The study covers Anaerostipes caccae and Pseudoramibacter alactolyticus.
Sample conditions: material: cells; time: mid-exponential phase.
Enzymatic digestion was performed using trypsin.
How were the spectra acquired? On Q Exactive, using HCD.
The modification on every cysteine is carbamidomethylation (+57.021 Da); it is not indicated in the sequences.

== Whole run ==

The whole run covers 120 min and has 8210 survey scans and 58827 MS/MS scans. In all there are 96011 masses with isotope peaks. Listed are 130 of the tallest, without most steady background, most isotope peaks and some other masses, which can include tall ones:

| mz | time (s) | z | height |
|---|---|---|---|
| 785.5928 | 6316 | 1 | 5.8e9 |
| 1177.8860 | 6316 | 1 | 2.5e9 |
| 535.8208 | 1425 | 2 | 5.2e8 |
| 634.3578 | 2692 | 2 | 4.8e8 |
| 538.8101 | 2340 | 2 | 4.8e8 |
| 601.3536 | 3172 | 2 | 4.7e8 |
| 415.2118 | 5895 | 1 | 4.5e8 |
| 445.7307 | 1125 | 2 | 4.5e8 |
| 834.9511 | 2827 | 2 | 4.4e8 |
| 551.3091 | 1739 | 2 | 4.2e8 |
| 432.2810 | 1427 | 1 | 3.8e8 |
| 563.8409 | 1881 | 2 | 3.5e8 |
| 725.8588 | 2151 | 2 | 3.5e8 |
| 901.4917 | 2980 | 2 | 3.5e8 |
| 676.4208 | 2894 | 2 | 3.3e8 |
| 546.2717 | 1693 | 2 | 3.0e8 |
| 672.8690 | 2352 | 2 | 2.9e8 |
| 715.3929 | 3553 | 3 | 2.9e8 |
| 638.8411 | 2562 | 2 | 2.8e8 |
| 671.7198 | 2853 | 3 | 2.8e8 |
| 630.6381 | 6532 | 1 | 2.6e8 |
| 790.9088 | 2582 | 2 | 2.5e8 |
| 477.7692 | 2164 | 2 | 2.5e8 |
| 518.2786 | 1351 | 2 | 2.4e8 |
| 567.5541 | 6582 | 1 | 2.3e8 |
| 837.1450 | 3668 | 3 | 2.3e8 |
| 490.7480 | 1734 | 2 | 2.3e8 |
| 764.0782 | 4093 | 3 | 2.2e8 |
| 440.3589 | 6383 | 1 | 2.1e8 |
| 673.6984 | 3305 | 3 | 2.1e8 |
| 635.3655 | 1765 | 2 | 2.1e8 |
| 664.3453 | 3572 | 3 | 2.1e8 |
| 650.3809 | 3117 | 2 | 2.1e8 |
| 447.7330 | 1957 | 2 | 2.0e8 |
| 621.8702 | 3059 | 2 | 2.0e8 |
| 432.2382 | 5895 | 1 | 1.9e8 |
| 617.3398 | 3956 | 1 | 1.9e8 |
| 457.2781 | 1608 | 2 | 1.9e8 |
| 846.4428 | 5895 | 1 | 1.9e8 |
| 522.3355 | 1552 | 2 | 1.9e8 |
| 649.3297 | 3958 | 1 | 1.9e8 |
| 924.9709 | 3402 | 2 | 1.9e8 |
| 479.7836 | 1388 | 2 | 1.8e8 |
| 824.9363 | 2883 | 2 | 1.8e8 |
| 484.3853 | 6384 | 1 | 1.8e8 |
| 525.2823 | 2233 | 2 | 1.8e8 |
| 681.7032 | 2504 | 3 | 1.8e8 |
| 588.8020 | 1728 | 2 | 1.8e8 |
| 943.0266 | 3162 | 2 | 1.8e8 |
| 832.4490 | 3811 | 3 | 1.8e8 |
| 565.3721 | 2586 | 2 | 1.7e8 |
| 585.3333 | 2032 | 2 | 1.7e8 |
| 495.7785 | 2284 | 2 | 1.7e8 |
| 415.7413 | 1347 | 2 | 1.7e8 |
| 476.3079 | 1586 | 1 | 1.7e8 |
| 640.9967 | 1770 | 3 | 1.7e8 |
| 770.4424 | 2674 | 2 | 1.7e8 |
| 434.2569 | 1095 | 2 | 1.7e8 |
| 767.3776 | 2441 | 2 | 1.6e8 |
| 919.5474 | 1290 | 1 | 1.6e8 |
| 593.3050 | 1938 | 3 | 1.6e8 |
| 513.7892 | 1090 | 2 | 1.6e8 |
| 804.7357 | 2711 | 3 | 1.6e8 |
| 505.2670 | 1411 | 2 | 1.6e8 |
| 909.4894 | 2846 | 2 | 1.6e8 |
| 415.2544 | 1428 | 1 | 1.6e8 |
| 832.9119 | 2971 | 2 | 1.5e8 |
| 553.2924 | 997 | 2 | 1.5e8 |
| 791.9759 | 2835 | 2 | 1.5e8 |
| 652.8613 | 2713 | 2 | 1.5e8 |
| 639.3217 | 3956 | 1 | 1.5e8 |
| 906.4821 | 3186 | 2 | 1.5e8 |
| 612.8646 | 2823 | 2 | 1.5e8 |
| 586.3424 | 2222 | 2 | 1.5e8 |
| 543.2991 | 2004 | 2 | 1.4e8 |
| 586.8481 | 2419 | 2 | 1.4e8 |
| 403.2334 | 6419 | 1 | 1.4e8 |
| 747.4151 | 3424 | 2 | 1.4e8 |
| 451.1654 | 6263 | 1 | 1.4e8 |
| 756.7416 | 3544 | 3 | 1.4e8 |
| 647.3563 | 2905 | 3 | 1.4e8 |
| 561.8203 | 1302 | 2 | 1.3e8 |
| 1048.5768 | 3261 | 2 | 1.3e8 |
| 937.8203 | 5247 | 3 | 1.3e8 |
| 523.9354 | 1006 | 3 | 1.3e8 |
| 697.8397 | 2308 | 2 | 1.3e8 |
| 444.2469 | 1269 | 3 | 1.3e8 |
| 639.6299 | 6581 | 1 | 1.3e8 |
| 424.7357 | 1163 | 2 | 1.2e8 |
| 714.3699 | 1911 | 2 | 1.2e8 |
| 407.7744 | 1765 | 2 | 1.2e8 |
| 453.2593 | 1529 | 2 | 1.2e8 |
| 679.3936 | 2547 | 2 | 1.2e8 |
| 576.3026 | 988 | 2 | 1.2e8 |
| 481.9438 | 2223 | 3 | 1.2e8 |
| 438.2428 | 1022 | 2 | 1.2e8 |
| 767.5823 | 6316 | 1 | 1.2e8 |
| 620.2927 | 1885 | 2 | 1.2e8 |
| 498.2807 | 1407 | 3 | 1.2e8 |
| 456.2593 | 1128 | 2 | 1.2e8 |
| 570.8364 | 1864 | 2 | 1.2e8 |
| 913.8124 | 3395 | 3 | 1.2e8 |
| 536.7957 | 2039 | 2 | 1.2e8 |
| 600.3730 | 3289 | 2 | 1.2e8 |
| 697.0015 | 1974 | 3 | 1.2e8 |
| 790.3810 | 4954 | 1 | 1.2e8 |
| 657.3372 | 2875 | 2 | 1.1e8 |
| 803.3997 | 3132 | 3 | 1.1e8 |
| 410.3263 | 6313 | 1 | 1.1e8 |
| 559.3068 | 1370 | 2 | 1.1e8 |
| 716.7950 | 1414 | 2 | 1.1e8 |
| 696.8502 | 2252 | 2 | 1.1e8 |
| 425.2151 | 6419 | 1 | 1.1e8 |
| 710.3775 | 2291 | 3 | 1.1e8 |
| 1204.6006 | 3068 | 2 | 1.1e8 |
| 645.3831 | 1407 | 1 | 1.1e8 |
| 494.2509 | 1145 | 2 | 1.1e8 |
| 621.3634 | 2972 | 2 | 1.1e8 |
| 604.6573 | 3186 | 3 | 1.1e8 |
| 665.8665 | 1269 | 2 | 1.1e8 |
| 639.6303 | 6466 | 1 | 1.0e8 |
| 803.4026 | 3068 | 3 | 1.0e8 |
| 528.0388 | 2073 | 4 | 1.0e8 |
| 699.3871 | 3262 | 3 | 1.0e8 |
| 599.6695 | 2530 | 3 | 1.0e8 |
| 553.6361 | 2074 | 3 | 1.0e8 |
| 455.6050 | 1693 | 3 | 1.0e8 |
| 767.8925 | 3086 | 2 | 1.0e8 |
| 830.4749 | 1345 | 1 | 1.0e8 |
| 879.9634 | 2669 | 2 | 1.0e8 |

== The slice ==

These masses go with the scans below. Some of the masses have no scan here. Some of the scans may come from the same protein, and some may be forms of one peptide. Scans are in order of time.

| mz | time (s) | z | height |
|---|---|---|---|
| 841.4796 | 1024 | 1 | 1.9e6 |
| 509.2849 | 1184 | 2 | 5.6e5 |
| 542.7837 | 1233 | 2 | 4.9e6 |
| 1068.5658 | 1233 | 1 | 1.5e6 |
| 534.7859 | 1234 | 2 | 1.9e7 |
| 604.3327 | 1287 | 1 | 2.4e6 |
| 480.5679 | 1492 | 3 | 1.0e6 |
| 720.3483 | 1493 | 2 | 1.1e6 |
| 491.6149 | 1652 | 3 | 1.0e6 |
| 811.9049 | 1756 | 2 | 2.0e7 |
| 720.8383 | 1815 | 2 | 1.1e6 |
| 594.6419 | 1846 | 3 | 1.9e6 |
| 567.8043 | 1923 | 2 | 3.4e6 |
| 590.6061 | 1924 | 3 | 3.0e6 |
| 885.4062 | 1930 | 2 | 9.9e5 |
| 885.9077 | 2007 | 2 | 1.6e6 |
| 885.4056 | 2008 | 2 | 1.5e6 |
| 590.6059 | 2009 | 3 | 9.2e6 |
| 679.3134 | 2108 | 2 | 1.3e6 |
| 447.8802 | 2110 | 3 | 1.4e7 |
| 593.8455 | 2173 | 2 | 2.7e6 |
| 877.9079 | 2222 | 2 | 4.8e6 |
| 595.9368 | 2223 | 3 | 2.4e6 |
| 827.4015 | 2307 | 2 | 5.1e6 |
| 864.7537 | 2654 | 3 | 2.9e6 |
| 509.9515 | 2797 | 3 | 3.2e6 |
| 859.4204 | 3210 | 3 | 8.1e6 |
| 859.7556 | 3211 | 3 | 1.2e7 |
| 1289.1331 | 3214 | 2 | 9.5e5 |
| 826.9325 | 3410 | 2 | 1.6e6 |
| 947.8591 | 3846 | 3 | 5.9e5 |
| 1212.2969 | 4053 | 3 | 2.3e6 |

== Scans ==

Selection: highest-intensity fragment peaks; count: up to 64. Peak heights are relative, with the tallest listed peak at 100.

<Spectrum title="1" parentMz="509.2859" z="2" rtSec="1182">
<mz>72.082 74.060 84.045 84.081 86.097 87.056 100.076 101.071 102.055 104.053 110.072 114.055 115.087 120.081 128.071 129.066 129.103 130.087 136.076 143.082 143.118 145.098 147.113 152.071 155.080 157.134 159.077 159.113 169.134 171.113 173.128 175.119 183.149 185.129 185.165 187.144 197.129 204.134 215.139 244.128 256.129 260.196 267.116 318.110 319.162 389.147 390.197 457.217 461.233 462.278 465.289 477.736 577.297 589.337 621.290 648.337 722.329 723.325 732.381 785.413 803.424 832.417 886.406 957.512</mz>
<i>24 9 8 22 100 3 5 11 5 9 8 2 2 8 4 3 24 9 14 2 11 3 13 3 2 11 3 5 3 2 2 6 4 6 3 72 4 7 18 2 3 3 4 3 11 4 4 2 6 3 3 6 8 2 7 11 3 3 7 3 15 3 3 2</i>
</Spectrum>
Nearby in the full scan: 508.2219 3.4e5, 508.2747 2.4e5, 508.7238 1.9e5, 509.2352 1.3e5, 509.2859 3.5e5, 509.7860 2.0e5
Likeliest peptide: TLAGTLAAN(deam)GK
Match confidence: 99%
Ion assignments:
- 74.060: a1
- 84.081: K-NH3 immonium
- 86.097: L/I immonium
- 101.071: int AG-CO
- 115.087: int AA-CO
- 129.066: int AG
- 129.103: y1-H2O
- 130.087: y1-NH3
- 143.082: int AA
- 147.113: y1
- 157.134: int LA-CO
- 159.077: int GT
- 185.129: int LA
- 187.144: a2
- 197.129: b2-H2O
- 204.134: y2
- 215.139: b2
- 319.162: y3
- 390.197: y4
- 461.233: y5
- 732.381: y8
- 785.413: y9-H2O
- 803.424: y9

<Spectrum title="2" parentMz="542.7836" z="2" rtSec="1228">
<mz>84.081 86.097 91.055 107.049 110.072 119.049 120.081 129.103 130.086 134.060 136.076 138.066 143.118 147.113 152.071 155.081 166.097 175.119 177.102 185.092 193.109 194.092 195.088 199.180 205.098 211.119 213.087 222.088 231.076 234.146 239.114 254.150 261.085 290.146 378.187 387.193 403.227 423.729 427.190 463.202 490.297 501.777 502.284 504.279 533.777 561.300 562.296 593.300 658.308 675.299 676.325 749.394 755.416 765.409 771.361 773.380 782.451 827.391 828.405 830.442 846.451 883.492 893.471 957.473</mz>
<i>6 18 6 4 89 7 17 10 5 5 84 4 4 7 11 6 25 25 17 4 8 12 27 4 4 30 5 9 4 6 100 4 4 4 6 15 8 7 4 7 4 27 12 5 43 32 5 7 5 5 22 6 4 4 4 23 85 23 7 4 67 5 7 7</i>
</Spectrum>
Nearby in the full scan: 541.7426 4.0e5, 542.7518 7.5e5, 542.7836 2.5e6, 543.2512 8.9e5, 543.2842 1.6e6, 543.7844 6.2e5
Likeliest peptide: HTPGVLSM(ox)AR
Match confidence: 90%
Ion assignments:
- 86.097: L/I immonium
- 110.072: H immonium
- 175.119: y1
- 211.119: a2
- 239.114: b2
- 254.150: int PGV
- 423.729: y8²⁺
- 463.202: y4-NH3
- 533.777: prec-H2O²⁺
- 749.394: y7
- 782.451: y8-CH4SO
- 846.451: y8

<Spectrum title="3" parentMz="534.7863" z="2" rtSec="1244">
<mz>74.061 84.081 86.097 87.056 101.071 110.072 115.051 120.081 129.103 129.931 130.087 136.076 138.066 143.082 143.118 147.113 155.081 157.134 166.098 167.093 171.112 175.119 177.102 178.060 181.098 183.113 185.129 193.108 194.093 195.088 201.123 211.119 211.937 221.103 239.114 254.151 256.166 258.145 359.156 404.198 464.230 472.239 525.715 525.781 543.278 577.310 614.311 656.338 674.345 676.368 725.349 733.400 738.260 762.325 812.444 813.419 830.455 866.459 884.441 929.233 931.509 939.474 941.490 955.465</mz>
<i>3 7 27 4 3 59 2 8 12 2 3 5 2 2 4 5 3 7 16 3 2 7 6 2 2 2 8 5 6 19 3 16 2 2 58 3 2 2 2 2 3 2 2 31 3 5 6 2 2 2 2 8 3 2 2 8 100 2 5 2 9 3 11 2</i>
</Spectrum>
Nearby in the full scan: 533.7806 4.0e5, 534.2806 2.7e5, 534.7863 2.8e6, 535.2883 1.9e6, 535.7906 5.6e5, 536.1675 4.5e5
Against scan 2, the neutral mass is about 15.99 Da lighter. Shared peaks include that scan's b2 and y1. Moved by the same mass: that scan's y7 to 733.400, y8 to 830.455.
Likeliest peptide: HTPGVLSMAR
Match confidence: 99%
Ion assignments:
- 74.061: T immonium
- 86.097: L/I immonium
- 110.072: H immonium
- 155.081: int PG
- 175.119: y1
- 183.113: int LS-H2O
- 201.123: int LS
- 211.119: a2
- 221.103: b2-H2O
- 239.114: b2
- 254.151: int PGV
- 464.230: y4
- 525.781: prec-H2O²⁺
- 577.310: y5
- 676.368: y6
- 733.400: y7
- 812.444: y8-H2O
- 813.419: y8-NH3
- 830.455: y8
- 931.509: y9

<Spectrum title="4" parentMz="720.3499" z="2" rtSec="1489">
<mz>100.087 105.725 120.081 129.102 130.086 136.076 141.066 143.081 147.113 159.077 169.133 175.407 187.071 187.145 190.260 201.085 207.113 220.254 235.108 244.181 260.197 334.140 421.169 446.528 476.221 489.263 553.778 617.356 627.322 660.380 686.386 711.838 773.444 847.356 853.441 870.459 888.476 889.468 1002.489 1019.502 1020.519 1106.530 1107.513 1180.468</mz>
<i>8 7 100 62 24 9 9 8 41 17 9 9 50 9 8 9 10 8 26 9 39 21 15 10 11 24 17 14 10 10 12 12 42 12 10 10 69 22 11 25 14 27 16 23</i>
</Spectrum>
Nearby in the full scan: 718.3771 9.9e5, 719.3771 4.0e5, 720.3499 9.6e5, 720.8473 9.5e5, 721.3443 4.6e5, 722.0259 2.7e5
Likeliest peptide: GEFSMN(deam)GVKNDLK
Match confidence: 99%
Ion assignments:
- 120.081: F immonium
- 129.102: y1-H2O
- 130.086: y1-NH3
- 147.113: y1
- 159.077: a2
- 187.071: b2
- 207.113: int FS-CO
- 235.108: int FS
- 260.197: y2
- 334.140: b3
- 421.169: b4
- 476.221: b9²⁺
- 489.263: y4
- 553.778: y10²⁺
- 617.356: y5
- 627.322: y11²⁺
- 711.838: prec-NH3²⁺
- 773.444: y7
- 870.459: y8-H2O
- 888.476: y8
- 1002.489: y9-NH3
- 1019.502: y9
- 1106.530: y10

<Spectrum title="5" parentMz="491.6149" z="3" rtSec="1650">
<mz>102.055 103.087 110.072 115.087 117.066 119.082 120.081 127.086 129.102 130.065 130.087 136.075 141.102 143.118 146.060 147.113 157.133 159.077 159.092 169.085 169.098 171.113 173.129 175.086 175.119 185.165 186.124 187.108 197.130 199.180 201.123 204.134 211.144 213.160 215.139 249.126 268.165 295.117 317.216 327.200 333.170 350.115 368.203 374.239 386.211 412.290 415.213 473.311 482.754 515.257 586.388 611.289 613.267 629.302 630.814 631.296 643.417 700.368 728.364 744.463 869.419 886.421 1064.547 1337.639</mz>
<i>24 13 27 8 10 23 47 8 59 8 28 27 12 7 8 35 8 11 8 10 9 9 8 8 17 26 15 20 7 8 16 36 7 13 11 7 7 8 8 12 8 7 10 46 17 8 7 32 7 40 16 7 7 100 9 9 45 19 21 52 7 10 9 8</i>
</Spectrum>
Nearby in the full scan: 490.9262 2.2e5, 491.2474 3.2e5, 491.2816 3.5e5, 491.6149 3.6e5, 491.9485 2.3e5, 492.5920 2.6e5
Likeliest peptide: RAGTENVTGIVGLGK via the M+1 peak
Match confidence: 99%
Ion assignments:
- 102.055: E immonium
- 129.102: y1-H2O
- 130.087: y1-NH3
- 143.118: int GI-CO
- 147.113: y1
- 159.077: int GT
- 171.113: int GI
- 173.129: int VT-CO
- 185.165: int IV-CO
- 186.124: y2-H2O
- 187.108: y2-NH3
- 201.123: int VT
- 204.134: y2
- 213.160: int IV
- 249.126: b5-H2O²⁺
- 317.216: y3
- 327.200: int GIVG
- 368.203: b4-H2O
- 374.239: y4
- 386.211: b4
- 415.213: b8²⁺
- 473.311: y5
- 515.257: b5
- 586.388: y6
- 611.289: b6-H2O
- 629.302: b6
- 643.417: y7
- 700.368: a7
- 728.364: b7
- 744.463: y8
- 869.419: b9-NH3
- 886.421: b9

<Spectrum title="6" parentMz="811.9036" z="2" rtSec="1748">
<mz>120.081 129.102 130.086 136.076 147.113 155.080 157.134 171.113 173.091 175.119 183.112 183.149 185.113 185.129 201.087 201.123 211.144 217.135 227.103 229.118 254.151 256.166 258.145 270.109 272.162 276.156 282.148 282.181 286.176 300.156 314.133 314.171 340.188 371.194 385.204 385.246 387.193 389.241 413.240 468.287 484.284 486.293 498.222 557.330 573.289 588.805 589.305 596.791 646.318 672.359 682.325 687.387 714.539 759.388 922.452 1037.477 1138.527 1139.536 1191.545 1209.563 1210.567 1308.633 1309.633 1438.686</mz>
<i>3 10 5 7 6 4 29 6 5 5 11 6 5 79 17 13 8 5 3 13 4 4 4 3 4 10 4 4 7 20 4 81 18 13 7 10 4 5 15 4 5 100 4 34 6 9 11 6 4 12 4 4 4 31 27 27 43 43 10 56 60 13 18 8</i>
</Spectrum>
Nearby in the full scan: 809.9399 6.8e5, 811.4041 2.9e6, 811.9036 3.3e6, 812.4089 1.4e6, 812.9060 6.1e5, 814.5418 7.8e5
Likeliest peptide: LAEVATDYSDAPLEK via the M+1 peak
Match confidence: 99%
Ion assignments:
- 129.102: y1-H2O
- 130.086: y1-NH3
- 136.076: Y immonium
- 147.113: y1
- 155.080: int AT-H2O
- 157.134: a2
- 171.113: int VA
- 173.091: int AT
- 183.149: int PL-CO
- 185.129: b2
- 201.087: int AE
- 201.123: int EV-CO
- 211.144: int PL
- 229.118: int EV
- 254.151: int VAT-H2O
- 258.145: y2-H2O
- 272.162: int VAT
- 276.156: y2
- 282.181: int APL
- 286.176: a3
- 300.156: int AEV
- 314.171: b3
- 340.188: int PLE
- 371.194: y7-H2O²⁺
- 385.246: a4
- 389.241: y3
- 413.240: b4
- 486.293: y4
- 557.330: y5
- 672.359: y6
- 759.388: y7
- 922.452: y8
- 1037.477: y9
- 1138.527: y10
- 1139.536: y10+i
- 1191.545: y11-H2O
- 1209.563: y11
- 1210.567: y11+i
- 1308.633: y12
- 1309.633: y12+i

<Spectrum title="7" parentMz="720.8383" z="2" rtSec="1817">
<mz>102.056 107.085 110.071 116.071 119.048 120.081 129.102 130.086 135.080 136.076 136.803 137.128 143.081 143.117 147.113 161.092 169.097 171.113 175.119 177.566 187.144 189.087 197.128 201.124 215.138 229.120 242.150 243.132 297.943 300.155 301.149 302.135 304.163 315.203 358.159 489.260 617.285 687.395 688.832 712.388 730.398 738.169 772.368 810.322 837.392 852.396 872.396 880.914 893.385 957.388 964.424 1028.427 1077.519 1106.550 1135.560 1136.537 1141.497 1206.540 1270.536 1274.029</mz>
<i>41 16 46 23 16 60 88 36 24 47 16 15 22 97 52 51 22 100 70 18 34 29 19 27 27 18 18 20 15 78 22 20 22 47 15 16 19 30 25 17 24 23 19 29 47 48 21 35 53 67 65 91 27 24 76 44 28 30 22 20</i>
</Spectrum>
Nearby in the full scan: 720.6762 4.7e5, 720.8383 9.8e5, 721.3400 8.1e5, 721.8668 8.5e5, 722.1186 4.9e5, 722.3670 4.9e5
Likeliest peptide: AVEIAFETM(ox)EER
Match confidence: 99%
Ion assignments:
- 102.056: E immonium
- 120.081: F immonium
- 143.117: a2
- 171.113: b2
- 175.119: y1
- 300.155: b3
- 304.163: y2
- 617.285: y5-CH4SO
- 688.832: prec-CH4SO²⁺
- 810.322: y6
- 957.388: y7
- 1028.427: y8
- 1077.519: y9-CH4SO
- 1141.497: y9
- 1270.536: y10

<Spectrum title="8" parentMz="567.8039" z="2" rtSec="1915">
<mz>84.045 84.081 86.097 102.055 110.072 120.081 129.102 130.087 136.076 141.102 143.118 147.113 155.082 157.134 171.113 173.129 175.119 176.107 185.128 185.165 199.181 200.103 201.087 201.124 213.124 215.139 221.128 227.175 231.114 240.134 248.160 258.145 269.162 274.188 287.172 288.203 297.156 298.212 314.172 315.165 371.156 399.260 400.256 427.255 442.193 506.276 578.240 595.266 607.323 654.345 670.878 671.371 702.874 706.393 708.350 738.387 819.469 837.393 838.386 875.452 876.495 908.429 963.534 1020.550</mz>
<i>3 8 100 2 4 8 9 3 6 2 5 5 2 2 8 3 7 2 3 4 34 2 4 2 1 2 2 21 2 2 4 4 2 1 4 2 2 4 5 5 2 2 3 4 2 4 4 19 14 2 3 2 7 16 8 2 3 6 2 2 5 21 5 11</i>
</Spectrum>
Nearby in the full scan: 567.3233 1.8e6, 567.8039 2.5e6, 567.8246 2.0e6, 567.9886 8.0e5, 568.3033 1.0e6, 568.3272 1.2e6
Likeliest peptide: ILAEIPYCR
Match confidence: 99%
Ion assignments:
- 84.045: E-H2O immonium
- 86.097: L/I immonium
- 102.055: E immonium
- 136.076: Y immonium
- 157.134: int LA-CO
- 175.119: y1
- 185.128: int LA
- 199.181: a2
- 201.087: int AE
- 227.175: b2
- 298.212: b3
- 314.172: int LAE
- 399.260: a4
- 427.255: b4
- 578.240: y4-NH3
- 595.266: y4
- 708.350: y5
- 837.393: y6
- 908.429: y7
Another precursor seems to contribute: IGSGLVTTMVR (2+, m/z 567.32): b2 171.113, b3 258.145, y2 274.188, b4 315.165, y4 506.276, y5 607.323, y6 706.393, y8 876.495, y9 963.534, y10 1020.550

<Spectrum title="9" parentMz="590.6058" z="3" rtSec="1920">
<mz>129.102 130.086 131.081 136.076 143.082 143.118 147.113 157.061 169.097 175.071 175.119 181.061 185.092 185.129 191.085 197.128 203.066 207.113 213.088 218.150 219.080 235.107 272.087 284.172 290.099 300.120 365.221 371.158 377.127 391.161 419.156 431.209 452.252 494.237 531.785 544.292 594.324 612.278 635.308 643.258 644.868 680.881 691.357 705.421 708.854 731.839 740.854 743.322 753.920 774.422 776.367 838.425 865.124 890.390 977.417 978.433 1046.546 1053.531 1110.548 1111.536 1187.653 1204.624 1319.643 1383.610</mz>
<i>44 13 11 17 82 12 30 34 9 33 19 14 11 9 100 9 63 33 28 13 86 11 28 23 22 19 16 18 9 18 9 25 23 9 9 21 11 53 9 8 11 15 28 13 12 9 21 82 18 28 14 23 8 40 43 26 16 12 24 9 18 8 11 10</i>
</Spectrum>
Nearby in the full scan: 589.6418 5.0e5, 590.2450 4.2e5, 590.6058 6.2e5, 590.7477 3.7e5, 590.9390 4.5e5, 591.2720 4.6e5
Likeliest peptide: SMAPDSAGSQFFIM(ox)HK
Match confidence: 99%
Ion assignments:
- 129.102: y1-H2O
- 130.086: y1-NH3
- 147.113: y1
- 191.085: a2
- 219.080: b2
- 284.172: y2
- 300.120: int PDS
- 371.158: int APDS
- 431.209: y3
- 494.237: y13³⁺
- 544.292: y4
- 691.357: y5
- 708.854: y13-CH4SO²⁺
- 731.839: y13-H2O²⁺
- 740.854: y13²⁺
- 776.367: y14²⁺
- 838.425: y6
- 1046.546: y9-CH4SO
- 1053.531: y8
- 1110.548: y9
- 1319.643: y12-CH4SO
- 1383.610: y12

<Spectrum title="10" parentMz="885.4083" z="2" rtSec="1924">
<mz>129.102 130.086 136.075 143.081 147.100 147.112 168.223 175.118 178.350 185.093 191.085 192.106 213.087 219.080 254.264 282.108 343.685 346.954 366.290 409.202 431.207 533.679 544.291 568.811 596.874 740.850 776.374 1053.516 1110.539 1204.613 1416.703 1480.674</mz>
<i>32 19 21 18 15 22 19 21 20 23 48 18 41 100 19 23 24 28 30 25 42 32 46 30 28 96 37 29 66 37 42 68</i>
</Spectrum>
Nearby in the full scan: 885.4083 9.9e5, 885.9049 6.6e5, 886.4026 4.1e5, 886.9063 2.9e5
Same neutral mass as scan 9, at another charge and at about the same time. Shared peaks include scan 9's b2, y1, y3, y4, y8, y9 and y13²⁺.
Likeliest peptide: SMAPDSAGSQFFIM(ox)HK
Match confidence: 90%
Ion assignments:
- 129.102: y1-H2O
- 130.086: y1-NH3
- 147.112: y1
- 185.093: int PD-CO
- 191.085: a2
- 213.087: int PD
- 219.080: b2
- 431.207: y3
- 544.291: y4
- 740.850: y13²⁺
- 1053.516: y8
- 1110.539: y9
- 1204.613: y11-CH4SO
- 1480.674: y13

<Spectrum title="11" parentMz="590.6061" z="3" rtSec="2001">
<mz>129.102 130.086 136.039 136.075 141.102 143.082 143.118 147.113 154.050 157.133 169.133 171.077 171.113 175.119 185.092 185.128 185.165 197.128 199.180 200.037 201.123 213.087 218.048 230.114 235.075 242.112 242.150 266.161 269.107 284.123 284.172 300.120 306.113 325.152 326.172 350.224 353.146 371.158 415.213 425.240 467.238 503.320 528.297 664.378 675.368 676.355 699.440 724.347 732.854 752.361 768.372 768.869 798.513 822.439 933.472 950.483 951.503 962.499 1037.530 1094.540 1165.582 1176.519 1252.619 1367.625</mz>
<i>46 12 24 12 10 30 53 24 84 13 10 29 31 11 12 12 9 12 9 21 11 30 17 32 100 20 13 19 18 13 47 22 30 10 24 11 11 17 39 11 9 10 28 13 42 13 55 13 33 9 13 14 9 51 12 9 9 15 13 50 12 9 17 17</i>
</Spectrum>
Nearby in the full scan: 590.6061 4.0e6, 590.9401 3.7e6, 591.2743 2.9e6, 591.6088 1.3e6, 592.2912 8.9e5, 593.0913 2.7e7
Likeliest peptide: SM(ox)APDSAGSQFFIMHK
Match confidence: 99%
Ion assignments:
- 129.102: y1-H2O
- 130.086: y1-NH3
- 147.113: y1
- 171.077: b2-CH4SO
- 235.075: b2
- 242.112: b3-CH4SO
- 266.161: y2-H2O
- 284.123: int APD
- 284.172: y2
- 300.120: int PDS
- 306.113: b3
- 371.158: int APDS
- 415.213: y3
- 467.238: y7-NH3²⁺
- 528.297: y4
- 675.368: y5
- 724.347: y13-NH3²⁺
- 732.854: y13²⁺
- 768.372: y14²⁺
- 768.869: y14²⁺+i
- 822.439: y6
- 933.472: y7-NH3
- 950.483: y7
- 1037.530: y8
- 1094.540: y9
- 1165.582: y10
- 1252.619: y11
- 1367.625: y12

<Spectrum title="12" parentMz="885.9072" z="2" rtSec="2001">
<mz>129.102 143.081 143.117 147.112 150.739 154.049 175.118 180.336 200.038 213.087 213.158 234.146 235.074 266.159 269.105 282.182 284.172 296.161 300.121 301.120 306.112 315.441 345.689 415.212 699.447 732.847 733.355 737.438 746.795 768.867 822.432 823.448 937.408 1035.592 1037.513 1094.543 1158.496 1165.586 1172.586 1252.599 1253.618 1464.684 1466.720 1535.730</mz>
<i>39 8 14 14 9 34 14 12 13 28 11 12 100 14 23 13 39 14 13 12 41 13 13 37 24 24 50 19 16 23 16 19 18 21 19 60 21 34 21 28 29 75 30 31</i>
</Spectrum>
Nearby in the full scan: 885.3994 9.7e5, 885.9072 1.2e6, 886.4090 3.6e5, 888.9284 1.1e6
Likeliest peptide: SM(ox)APDSAGSQFFIMHK via the M+1 peak
Match confidence: 99%
Ion assignments:
- 129.102: y1-H2O
- 147.112: y1
- 213.087: int PD
- 235.074: b2
- 266.159: y2-H2O
- 269.105: int MH
- 284.172: y2
- 300.121: int PDS
- 306.112: b3
- 415.212: y3
- 732.847: y13²⁺
- 733.355: y13²⁺+i
- 822.432: y6
- 1037.513: y8
- 1094.543: y9
- 1165.586: y10
- 1252.599: y11
- 1464.684: y13
- 1535.730: y14

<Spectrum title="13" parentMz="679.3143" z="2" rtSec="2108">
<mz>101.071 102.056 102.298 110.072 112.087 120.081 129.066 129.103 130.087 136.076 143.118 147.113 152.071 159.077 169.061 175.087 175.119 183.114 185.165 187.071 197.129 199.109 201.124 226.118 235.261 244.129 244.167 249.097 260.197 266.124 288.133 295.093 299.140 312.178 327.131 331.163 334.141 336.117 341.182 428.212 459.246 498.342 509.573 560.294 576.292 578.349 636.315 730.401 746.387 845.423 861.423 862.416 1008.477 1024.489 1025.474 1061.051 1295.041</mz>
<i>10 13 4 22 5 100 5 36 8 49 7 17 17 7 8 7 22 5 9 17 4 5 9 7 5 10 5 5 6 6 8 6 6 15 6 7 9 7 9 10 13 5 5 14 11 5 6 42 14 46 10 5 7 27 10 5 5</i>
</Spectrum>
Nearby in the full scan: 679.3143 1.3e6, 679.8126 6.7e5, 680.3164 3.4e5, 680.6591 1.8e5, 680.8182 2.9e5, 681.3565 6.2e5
Likeliest peptide: unknown

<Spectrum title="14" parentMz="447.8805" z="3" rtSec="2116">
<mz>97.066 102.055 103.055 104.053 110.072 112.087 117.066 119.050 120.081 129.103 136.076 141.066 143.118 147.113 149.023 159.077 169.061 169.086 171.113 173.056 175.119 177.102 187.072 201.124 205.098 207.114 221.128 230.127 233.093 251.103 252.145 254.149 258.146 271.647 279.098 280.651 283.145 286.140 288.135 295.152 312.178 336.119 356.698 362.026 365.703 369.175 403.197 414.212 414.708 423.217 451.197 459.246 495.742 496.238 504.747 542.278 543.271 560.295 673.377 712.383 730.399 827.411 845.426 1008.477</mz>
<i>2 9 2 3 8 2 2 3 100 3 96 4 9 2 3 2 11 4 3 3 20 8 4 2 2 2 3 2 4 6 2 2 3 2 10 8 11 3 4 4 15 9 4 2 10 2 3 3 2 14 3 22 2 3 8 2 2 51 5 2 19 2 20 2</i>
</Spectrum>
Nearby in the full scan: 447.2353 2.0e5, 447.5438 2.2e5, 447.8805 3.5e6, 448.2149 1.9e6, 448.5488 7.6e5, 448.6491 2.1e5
Likeliest peptide: EGFYDGLTFHR
Match confidence: 99%
Ion assignments:
- 102.055: a1
- 110.072: H immonium
- 112.087: R-NH3 immonium
- 120.081: F immonium
- 136.076: Y immonium
- 143.118: int GL-CO
- 159.077: a2
- 169.061: b2-H2O
- 171.113: int GL
- 173.056: int DG
- 175.119: y1
- 177.102: int GF-CO
- 187.072: b2
- 205.098: int GF
- 230.127: y3²⁺
- 251.103: int YD-CO
- 271.647: y4-H2O²⁺
- 279.098: int YD
- 280.651: y4²⁺
- 286.140: int DGL
- 295.152: y2-NH3
- 312.178: y2
- 336.119: int YDG
- 356.698: y6-H2O²⁺
- 365.703: y6²⁺
- 414.212: y7-H2O²⁺
- 414.708: y7-NH3²⁺
- 423.217: y7²⁺
- 459.246: y3
- 495.742: y8-H2O²⁺
- 496.238: y8-NH3²⁺
- 504.747: y8²⁺
- 542.278: y4-H2O
- 543.271: y4-NH3
- 560.295: y4
- 673.377: y5
- 712.383: y6-H2O
- 730.399: y6
- 827.411: y7-H2O
- 845.426: y7

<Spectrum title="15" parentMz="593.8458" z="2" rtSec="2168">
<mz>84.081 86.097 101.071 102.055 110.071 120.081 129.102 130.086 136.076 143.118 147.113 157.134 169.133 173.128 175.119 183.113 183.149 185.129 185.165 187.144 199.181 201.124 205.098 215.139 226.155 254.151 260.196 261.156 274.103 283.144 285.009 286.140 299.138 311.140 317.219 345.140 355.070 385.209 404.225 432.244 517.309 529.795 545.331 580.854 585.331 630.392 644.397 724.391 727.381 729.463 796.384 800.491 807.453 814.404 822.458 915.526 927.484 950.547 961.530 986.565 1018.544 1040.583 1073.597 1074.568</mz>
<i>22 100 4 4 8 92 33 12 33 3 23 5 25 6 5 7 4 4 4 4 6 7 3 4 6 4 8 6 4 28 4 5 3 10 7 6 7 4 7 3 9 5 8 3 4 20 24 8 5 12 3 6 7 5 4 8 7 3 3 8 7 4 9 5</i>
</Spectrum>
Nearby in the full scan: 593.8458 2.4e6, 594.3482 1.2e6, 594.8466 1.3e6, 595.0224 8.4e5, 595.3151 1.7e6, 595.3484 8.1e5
Likeliest peptide: ISADAVLIATGR
Match confidence: 99%
Ion assignments:
- 86.097: L/I immonium
- 173.128: a2
- 175.119: y1
- 183.113: b2-H2O
- 201.124: b2
- 254.151: b3-H2O
- 274.103: int SAD
- 286.140: int DAV
- 345.140: int SADA
- 404.225: y4
- 517.309: y5
- 585.331: prec-NH3²⁺
- 630.392: y6
- 729.463: y7
- 800.491: y8
- 915.526: y9
- 986.565: y10
- 1073.597: y11

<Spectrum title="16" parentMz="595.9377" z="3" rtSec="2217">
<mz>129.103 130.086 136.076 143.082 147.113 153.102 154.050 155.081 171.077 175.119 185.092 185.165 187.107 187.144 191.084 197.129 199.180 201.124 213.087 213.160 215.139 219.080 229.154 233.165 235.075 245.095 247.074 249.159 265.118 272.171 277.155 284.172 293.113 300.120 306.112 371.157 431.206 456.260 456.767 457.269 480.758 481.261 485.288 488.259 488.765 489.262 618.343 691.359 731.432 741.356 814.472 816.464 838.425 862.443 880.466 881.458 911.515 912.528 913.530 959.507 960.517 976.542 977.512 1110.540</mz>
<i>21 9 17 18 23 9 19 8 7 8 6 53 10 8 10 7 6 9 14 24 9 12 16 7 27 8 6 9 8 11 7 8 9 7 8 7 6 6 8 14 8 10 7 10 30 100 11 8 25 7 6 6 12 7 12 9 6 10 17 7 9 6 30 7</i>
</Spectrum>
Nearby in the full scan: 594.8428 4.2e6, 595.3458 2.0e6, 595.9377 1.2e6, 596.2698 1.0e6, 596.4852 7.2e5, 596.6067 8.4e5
Compared with scan 10, this peptide measures about 15.99 Da heavier. Shared peaks include scan 10's y1, y3 and y9. Shifted by that mass: scan 10's b2 to 235.075.
Likeliest peptide: SM(ox)APDSAGSQFFIM(ox)HK
Match confidence: 90%
Ion assignments:
- 129.103: y1-H2O
- 130.086: y1-NH3
- 147.113: y1
- 171.077: b2-CH4SO
- 235.075: b2
- 284.172: y2
- 306.112: b3
- 431.206: y3
- 691.359: y5
- 838.425: y6
- 1110.540: y9

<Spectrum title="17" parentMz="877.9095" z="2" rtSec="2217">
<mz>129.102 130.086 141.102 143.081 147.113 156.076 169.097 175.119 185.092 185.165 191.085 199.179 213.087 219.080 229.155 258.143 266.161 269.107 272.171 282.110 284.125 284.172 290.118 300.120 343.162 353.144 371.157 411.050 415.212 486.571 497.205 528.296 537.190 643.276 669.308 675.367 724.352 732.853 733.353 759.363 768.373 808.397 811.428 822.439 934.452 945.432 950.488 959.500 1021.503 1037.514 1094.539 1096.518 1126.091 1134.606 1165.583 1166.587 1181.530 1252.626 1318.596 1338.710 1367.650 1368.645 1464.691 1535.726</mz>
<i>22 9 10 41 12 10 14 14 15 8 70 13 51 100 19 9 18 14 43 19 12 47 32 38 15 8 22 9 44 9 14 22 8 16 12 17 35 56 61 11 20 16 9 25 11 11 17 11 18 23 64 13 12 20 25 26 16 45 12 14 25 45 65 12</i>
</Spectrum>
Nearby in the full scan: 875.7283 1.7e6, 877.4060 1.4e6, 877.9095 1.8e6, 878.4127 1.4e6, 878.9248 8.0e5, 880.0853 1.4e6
Likeliest peptide: SMAPDSAGSQFFIMHK via the M+1 peak
Match confidence: 99%
Ion assignments:
- 129.102: y1-H2O
- 130.086: y1-NH3
- 141.102: int AP-CO
- 147.113: y1
- 169.097: int AP
- 185.092: int PD-CO
- 191.085: a2
- 213.087: int PD
- 219.080: b2
- 266.161: y2-H2O
- 269.107: int MH
- 282.110: int PDS-H2O
- 284.125: int APD
- 284.172: y2
- 290.118: b3
- 300.120: int PDS
- 371.157: int APDS
- 415.212: y3
- 528.296: y4
- 675.367: y5
- 732.853: y13²⁺
- 733.353: y13²⁺+i
- 759.363: y14-H2O²⁺
- 768.373: y14²⁺
- 822.439: y6
- 950.488: y7
- 1037.514: y8
- 1094.539: y9
- 1165.583: y10
- 1166.587: y10+i
- 1252.626: y11
- 1367.650: y12
- 1368.645: y12+i
- 1464.691: y13
- 1535.726: y14

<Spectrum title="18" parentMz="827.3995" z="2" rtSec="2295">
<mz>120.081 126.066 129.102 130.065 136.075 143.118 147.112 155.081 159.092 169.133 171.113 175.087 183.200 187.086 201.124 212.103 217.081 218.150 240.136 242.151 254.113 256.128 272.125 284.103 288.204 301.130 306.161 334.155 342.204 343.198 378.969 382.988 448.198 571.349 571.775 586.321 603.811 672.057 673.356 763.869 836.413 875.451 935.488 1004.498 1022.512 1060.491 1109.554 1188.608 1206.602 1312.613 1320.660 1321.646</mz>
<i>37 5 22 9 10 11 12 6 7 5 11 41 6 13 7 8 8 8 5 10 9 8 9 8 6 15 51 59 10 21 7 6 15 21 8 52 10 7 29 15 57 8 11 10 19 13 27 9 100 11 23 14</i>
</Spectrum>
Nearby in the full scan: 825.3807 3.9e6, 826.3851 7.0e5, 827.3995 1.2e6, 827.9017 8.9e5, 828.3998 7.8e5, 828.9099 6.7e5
Likeliest peptide: FWNPSSVYSPAAEAK
Match confidence: 99%
Ion assignments:
- 120.081: F immonium
- 129.102: y1-H2O
- 136.075: Y immonium
- 147.112: y1
- 159.092: W immonium
- 201.124: y2-NH3
- 212.103: int NP
- 218.150: y2
- 240.136: int PAA
- 254.113: int PSS-H2O
- 256.128: int SPA
- 272.125: int PSS
- 301.130: int WN
- 306.161: a2
- 334.155: b2
- 448.198: b3
- 586.321: y6
- 603.811: y12²⁺
- 673.356: y7
- 836.413: y8
- 935.488: y9
- 1004.498: y10-H2O
- 1022.512: y10
- 1109.554: y11
- 1188.608: y12-H2O
- 1206.602: y12
- 1320.660: y13

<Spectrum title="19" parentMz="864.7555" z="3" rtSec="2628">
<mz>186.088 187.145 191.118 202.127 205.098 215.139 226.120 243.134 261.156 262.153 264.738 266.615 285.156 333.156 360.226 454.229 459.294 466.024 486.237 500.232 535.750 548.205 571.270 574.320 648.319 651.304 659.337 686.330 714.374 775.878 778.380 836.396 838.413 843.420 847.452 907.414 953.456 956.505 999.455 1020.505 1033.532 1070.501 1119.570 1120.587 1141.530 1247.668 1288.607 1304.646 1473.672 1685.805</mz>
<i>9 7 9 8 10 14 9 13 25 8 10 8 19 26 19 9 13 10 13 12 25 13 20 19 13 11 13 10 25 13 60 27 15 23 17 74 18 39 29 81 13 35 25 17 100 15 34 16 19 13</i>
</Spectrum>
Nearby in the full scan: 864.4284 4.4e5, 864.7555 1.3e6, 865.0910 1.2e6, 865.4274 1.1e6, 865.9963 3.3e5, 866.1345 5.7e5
Likeliest peptide: TSPHLDGQYAAFGQVIEGM(ox)DVVNK
Match confidence: 99%
Ion assignments:
- 186.088: int GQ
- 205.098: int FG
- 215.139: int IE-CO
- 243.134: int IE
- 261.156: y2
- 285.156: int GQV
- 333.156: int FGQ
- 360.226: y3
- 459.294: y4
- 500.232: b9²⁺
- 535.750: b10²⁺
- 571.270: b11²⁺
- 574.320: y5
- 651.304: b6
- 778.380: y7
- 836.396: b8
- 843.420: b16²⁺
- 907.414: y8
- 956.505: y9-CH4SO
- 999.455: b9
- 1020.505: y9
- 1070.501: b10
- 1119.570: y10
- 1141.530: b11
- 1288.607: b12
- 1304.646: y12
- 1473.672: b14
- 1685.805: b16

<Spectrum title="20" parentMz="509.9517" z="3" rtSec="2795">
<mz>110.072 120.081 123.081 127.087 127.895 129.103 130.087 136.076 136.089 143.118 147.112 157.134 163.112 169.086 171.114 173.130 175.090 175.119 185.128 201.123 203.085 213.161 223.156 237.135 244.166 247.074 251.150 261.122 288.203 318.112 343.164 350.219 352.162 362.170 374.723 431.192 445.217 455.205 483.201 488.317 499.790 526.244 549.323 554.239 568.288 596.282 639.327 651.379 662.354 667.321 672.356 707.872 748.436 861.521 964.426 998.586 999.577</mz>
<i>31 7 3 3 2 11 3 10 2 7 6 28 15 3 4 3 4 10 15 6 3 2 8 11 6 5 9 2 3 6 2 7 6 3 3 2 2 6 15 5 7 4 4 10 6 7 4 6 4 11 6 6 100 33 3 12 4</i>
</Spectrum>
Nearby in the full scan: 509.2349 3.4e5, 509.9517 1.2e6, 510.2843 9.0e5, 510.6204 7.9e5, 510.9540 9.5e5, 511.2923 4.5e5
Likeliest peptide: LAMDVHLPYTVLR
Match confidence: 99%
Ion assignments:
- 110.072: H immonium
- 136.076: Y immonium
- 136.089: y2-NH3²⁺
- 157.134: a2
- 173.130: int TV-CO
- 175.090: int AM-CO
- 175.119: y1
- 185.128: b2
- 201.123: int TV
- 203.085: int AM
- 223.156: int HL-CO
- 237.135: int VH
- 247.074: int MD
- 251.150: int HL
- 261.122: int PY
- 288.203: y2
- 318.112: int AMD
- 350.219: int VHL
- 352.162: int DVH
- 362.170: int PYT
- 374.723: y6²⁺
- 431.192: b4
- 483.201: int MDVH
- 488.317: y4
- 499.790: y8²⁺
- 549.323: y9²⁺
- 639.327: a6
- 651.379: y5
- 667.321: b6
- 672.356: y11²⁺
- 707.872: y12²⁺
- 748.436: y6
- 861.521: y7
- 998.586: y8

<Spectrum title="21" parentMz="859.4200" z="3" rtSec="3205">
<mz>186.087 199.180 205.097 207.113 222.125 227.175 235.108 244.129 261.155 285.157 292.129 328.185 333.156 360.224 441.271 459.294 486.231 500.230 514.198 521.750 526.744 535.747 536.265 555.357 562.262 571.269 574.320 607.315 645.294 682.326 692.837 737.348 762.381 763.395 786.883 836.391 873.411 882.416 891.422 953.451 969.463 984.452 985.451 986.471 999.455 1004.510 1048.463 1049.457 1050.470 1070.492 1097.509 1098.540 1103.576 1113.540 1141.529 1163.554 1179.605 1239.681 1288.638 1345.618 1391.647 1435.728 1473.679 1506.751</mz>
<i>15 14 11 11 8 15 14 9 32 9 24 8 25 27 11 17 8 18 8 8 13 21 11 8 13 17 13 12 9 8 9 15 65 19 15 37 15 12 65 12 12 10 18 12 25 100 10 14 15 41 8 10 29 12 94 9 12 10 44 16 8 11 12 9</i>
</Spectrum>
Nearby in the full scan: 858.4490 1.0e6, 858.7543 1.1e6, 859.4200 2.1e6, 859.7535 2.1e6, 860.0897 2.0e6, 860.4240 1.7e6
Against scan 19, the neutral mass is about 16.01 Da lighter. Shared peaks include scan 19's b10²⁺, b11, b11²⁺, b14, y2, y3, y4 and y5. Moved by the same mass: scan 19's y7 to 762.381, y8 to 891.422, y9 to 1004.510, y10 to 1103.576.
Likeliest peptide: TSPHLDGQYAAFGQVIEGMDVVNK
Match confidence: 99%
Ion assignments:
- 186.087: int GQ
- 205.097: int FG
- 207.113: int YA-CO
- 235.108: int YA
- 244.129: y2-NH3
- 261.155: y2
- 285.157: int GQV
- 292.129: int QY
- 333.156: int FGQ
- 360.224: y3
- 459.294: y4
- 500.230: b9²⁺
- 526.744: b10-H2O²⁺
- 535.747: b10²⁺
- 562.262: b11-H2O²⁺
- 571.269: b11²⁺
- 574.320: y5
- 607.315: y11-H2O²⁺
- 737.348: b14²⁺
- 762.381: y7
- 786.883: b15²⁺
- 836.391: b8
- 873.411: y8-H2O
- 891.422: y8
- 999.455: b9
- 1004.510: y9
- 1050.470: b20-H2O²⁺
- 1070.492: b10
- 1103.576: y10
- 1113.540: a11
- 1141.529: b11
- 1345.618: b13
- 1435.728: y13
- 1473.679: b14
- 1506.751: y14

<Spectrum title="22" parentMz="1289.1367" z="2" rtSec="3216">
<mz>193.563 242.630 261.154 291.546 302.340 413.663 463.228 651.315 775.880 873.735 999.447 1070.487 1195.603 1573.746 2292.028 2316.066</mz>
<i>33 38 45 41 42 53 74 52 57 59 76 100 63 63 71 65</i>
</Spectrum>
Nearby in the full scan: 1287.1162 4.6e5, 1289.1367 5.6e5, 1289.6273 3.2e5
Likeliest peptide: TSPHLDGQYAAFGQVIEGMDVVNK via the M+1 peak
Match confidence: 50%
Next best: anything else 50%
Ion assignments:
- 261.154: y2
- 463.228: int PHLD
- 651.315: b6
- 999.447: b9
- 1070.487: b10
- 2316.066: b22

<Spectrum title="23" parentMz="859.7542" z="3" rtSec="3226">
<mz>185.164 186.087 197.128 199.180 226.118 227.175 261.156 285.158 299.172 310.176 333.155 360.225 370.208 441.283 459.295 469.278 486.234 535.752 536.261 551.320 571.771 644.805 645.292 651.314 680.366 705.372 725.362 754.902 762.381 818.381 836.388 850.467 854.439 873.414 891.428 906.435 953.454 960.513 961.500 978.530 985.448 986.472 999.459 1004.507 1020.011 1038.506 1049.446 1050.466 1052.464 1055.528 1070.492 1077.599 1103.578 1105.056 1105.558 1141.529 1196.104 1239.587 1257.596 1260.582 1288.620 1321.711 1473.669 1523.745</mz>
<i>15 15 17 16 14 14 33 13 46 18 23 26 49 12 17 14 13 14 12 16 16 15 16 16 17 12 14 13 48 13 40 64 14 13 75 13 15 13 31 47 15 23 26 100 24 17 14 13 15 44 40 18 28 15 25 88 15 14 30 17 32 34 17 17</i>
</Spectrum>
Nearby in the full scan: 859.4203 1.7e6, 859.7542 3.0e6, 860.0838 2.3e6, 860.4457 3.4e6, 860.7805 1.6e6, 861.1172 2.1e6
Likeliest peptide: TSPHLDGQYAAFGQVIEGMDVVNK via the M+1 peak
Match confidence: 99%
Ion assignments:
- 186.087: int GQ
- 261.156: y2
- 285.158: int GQV
- 333.155: int FGQ
- 360.225: y3
- 441.283: y4-H2O
- 459.295: y4
- 535.752: b10²⁺
- 644.805: b12²⁺
- 651.314: b6
- 705.372: y6
- 762.381: y7
- 818.381: b8-H2O
- 836.388: b8
- 873.414: y8-H2O
- 891.428: y8
- 999.459: b9
- 1004.507: y9
- 1050.466: b20-H2O²⁺
- 1052.464: b10-H2O
- 1070.492: b10
- 1103.578: y10
- 1141.529: b11
- 1288.620: b12
- 1473.669: b14

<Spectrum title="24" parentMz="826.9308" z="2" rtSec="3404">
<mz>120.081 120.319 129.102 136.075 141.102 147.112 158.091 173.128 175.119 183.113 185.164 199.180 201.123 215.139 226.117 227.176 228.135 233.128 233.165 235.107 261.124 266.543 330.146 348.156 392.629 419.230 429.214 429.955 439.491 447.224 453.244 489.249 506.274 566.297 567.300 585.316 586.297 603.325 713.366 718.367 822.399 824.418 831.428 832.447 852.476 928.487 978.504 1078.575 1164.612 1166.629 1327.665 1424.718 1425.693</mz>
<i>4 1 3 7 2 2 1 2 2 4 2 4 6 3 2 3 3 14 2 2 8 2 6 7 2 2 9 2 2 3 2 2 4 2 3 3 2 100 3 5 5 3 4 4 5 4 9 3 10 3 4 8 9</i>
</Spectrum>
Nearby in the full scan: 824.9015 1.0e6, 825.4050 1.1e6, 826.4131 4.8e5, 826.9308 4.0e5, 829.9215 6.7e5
Likeliest peptide: GAVPYSVFLDPPFSR via the M+1 peak
Match confidence: 99%
Ion assignments:
- 120.081: F immonium
- 136.075: Y immonium
- 158.091: y1-NH3
- 175.119: y1
- 228.135: b3
- 233.128: int PY-CO
- 235.107: int FS
- 261.124: int PY
- 330.146: int PYS-H2O
- 348.156: int PYS
- 429.214: int PPFS
- 447.224: int VPYS
- 489.249: y4-NH3
- 506.274: y4
- 585.316: y5-H2O
- 586.297: y5-NH3
- 603.325: y5
- 831.428: y7
- 978.504: y8
- 1164.612: y10
- 1327.665: y11
- 1424.718: y12

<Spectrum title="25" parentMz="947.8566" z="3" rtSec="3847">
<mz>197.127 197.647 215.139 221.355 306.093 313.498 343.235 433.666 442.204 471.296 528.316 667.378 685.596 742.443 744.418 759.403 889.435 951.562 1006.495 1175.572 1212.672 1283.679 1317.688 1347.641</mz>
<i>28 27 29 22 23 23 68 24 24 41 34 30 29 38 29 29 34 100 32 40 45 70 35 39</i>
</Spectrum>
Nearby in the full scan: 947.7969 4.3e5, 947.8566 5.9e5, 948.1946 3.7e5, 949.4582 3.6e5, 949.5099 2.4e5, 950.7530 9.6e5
Likeliest peptide: AAIRPDTILITVM(ox)FANNEIGTIQPVK
Match confidence: 60%
Next best: anything else 40%
Ion assignments:
- 197.127: int PV
- 215.139: int TI
- 343.235: y3
- 471.296: y4
- 742.443: y7
- 951.562: b9
- 1212.672: y11
- 1283.679: y12

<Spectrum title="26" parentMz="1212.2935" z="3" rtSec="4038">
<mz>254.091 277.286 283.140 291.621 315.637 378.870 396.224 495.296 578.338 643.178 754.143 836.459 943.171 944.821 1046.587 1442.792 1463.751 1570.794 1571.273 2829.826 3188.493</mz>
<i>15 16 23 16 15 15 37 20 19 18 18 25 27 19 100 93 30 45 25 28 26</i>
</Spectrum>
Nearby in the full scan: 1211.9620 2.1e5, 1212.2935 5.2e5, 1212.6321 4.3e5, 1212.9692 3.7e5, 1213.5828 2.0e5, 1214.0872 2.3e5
Likeliest peptide: ANPIVTITM(ox)EN(deam)GDTIKAELYPDIAPITVENFVK via the M+1 peak
Match confidence: 60%
Next best: anything else 40%
Ion assignments:
- 283.140: b3
- 396.224: b4
- 495.296: b5
- 578.338: b6-H2O
- 836.459: y7
- 1046.587: y9
- 1442.792: y13

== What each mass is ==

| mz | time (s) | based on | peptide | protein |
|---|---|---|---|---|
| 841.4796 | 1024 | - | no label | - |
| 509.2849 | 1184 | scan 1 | TLAGTLAAN(deam)GK | Pyridine nucleotide-disulfide oxidoreductase (B0MFC5) |
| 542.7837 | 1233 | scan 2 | HTPGVLSM(ox)AR | Peptidyl-prolyl cis-trans isomerase (B0MBA9) |
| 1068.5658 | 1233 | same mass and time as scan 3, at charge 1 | HTPGVLSMAR | Peptidyl-prolyl cis-trans isomerase (B0MBA9) |
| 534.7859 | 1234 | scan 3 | HTPGVLSMAR | Peptidyl-prolyl cis-trans isomerase (B0MBA9) |
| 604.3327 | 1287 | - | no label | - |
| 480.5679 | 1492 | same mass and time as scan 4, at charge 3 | GEFSMN(deam)GVKNDLK | Peptidyl-prolyl cis-trans isomerase (B0MBA9) |
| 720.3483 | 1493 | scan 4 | GEFSMN(deam)GVKNDLK | Peptidyl-prolyl cis-trans isomerase (B0MBA9) |
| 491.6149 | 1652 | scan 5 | RAGTENVTGIVGLGK via the M+1 peak | nifS |
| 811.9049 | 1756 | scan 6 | LAEVATDYSDAPLEK via the M+1 peak | Peptidyl-prolyl cis-trans isomerase (B0MBA9) |
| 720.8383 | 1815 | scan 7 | AVEIAFETM(ox)EER | nifS |
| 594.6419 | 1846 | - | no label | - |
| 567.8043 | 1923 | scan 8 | ILAEIPYCR | nifS |
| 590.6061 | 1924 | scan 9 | SMAPDSAGSQFFIM(ox)HK | Peptidyl-prolyl cis-trans isomerase (B0MBA9) |
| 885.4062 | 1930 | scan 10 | SMAPDSAGSQFFIM(ox)HK | Peptidyl-prolyl cis-trans isomerase (B0MBA9) |
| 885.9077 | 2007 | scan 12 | SM(ox)APDSAGSQFFIMHK via the M+1 peak | Peptidyl-prolyl cis-trans isomerase (B0MBA9) |
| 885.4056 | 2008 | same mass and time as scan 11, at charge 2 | SM(ox)APDSAGSQFFIMHK | Peptidyl-prolyl cis-trans isomerase (B0MBA9) |
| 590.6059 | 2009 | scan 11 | SM(ox)APDSAGSQFFIMHK | Peptidyl-prolyl cis-trans isomerase (B0MBA9) |
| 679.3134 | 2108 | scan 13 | no label | - |
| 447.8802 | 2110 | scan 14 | EGFYDGLTFHR | Peptidyl-prolyl cis-trans isomerase (B0MBA9) |
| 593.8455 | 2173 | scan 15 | ISADAVLIATGR | Pyridine nucleotide-disulfide oxidoreductase (B0MFC5) |
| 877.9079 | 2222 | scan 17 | SMAPDSAGSQFFIMHK via the M+1 peak | Peptidyl-prolyl cis-trans isomerase (B0MBA9) |
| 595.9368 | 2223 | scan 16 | SM(ox)APDSAGSQFFIM(ox)HK | Peptidyl-prolyl cis-trans isomerase (B0MBA9) |
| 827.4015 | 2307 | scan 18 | FWNPSSVYSPAAEAK | nifS |
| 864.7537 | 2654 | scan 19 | TSPHLDGQYAAFGQVIEGM(ox)DVVNK | Peptidyl-prolyl cis-trans isomerase (B0MBA9) |
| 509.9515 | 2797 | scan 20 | LAMDVHLPYTVLR | Pyridine nucleotide-disulfide oxidoreductase (B0MFC5) |
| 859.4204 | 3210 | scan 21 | TSPHLDGQYAAFGQVIEGMDVVNK | Peptidyl-prolyl cis-trans isomerase (B0MBA9) |
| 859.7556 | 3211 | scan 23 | TSPHLDGQYAAFGQVIEGMDVVNK via the M+1 peak | Peptidyl-prolyl cis-trans isomerase (B0MBA9) |
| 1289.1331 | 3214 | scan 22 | TSPHLDGQYAAFGQVIEGMDVVNK via the M+1 peak (uncertain) | Peptidyl-prolyl cis-trans isomerase (B0MBA9), if the peptide is right |
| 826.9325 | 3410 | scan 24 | GAVPYSVFLDPPFSR via the M+1 peak | Pyridine nucleotide-disulfide oxidoreductase (B0MFC5) |
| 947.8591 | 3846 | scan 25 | AAIRPDTILITVM(ox)FANNEIGTIQPVK (uncertain) | nifS, if the peptide is right |
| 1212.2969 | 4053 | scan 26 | ANPIVTITM(ox)EN(deam)GDTIKAELYPDIAPITVENFVK via the M+1 peak (uncertain) | Peptidyl-prolyl cis-trans isomerase (B0MBA9), if the peptide is right |

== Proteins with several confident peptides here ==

- Scans 1, 15, 20 and 24: 4 peptides of Pyridine nucleotide-disulfide oxidoreductase (ANACAC_02460, B0MFC5, Anaerostipes caccae). These scans cover residues 19-29, 258-269, 343-357 and 425-437 of its 456 residues.
- Scans 2, 3, 4, 6, 9, 10, 11, 12, 14, 16, 17, 19, 21 and 23: 6 peptides of Peptidyl-prolyl cis-trans isomerase (ANACAC_00836, B0MBA9, Anaerostipes caccae). These scans cover residues 38-48 and 74-151 of its 161 residues. Scans 22 and 26 may belong here too.
- Scans 5, 7, 8 and 18: 4 peptides of Cysteine desulfurase IscS (nifS, B0MA19, Anaerostipes caccae). These scans cover residues 31-45, 235-261 and 276-284 of its 392 residues. Scan 25 may belong here too.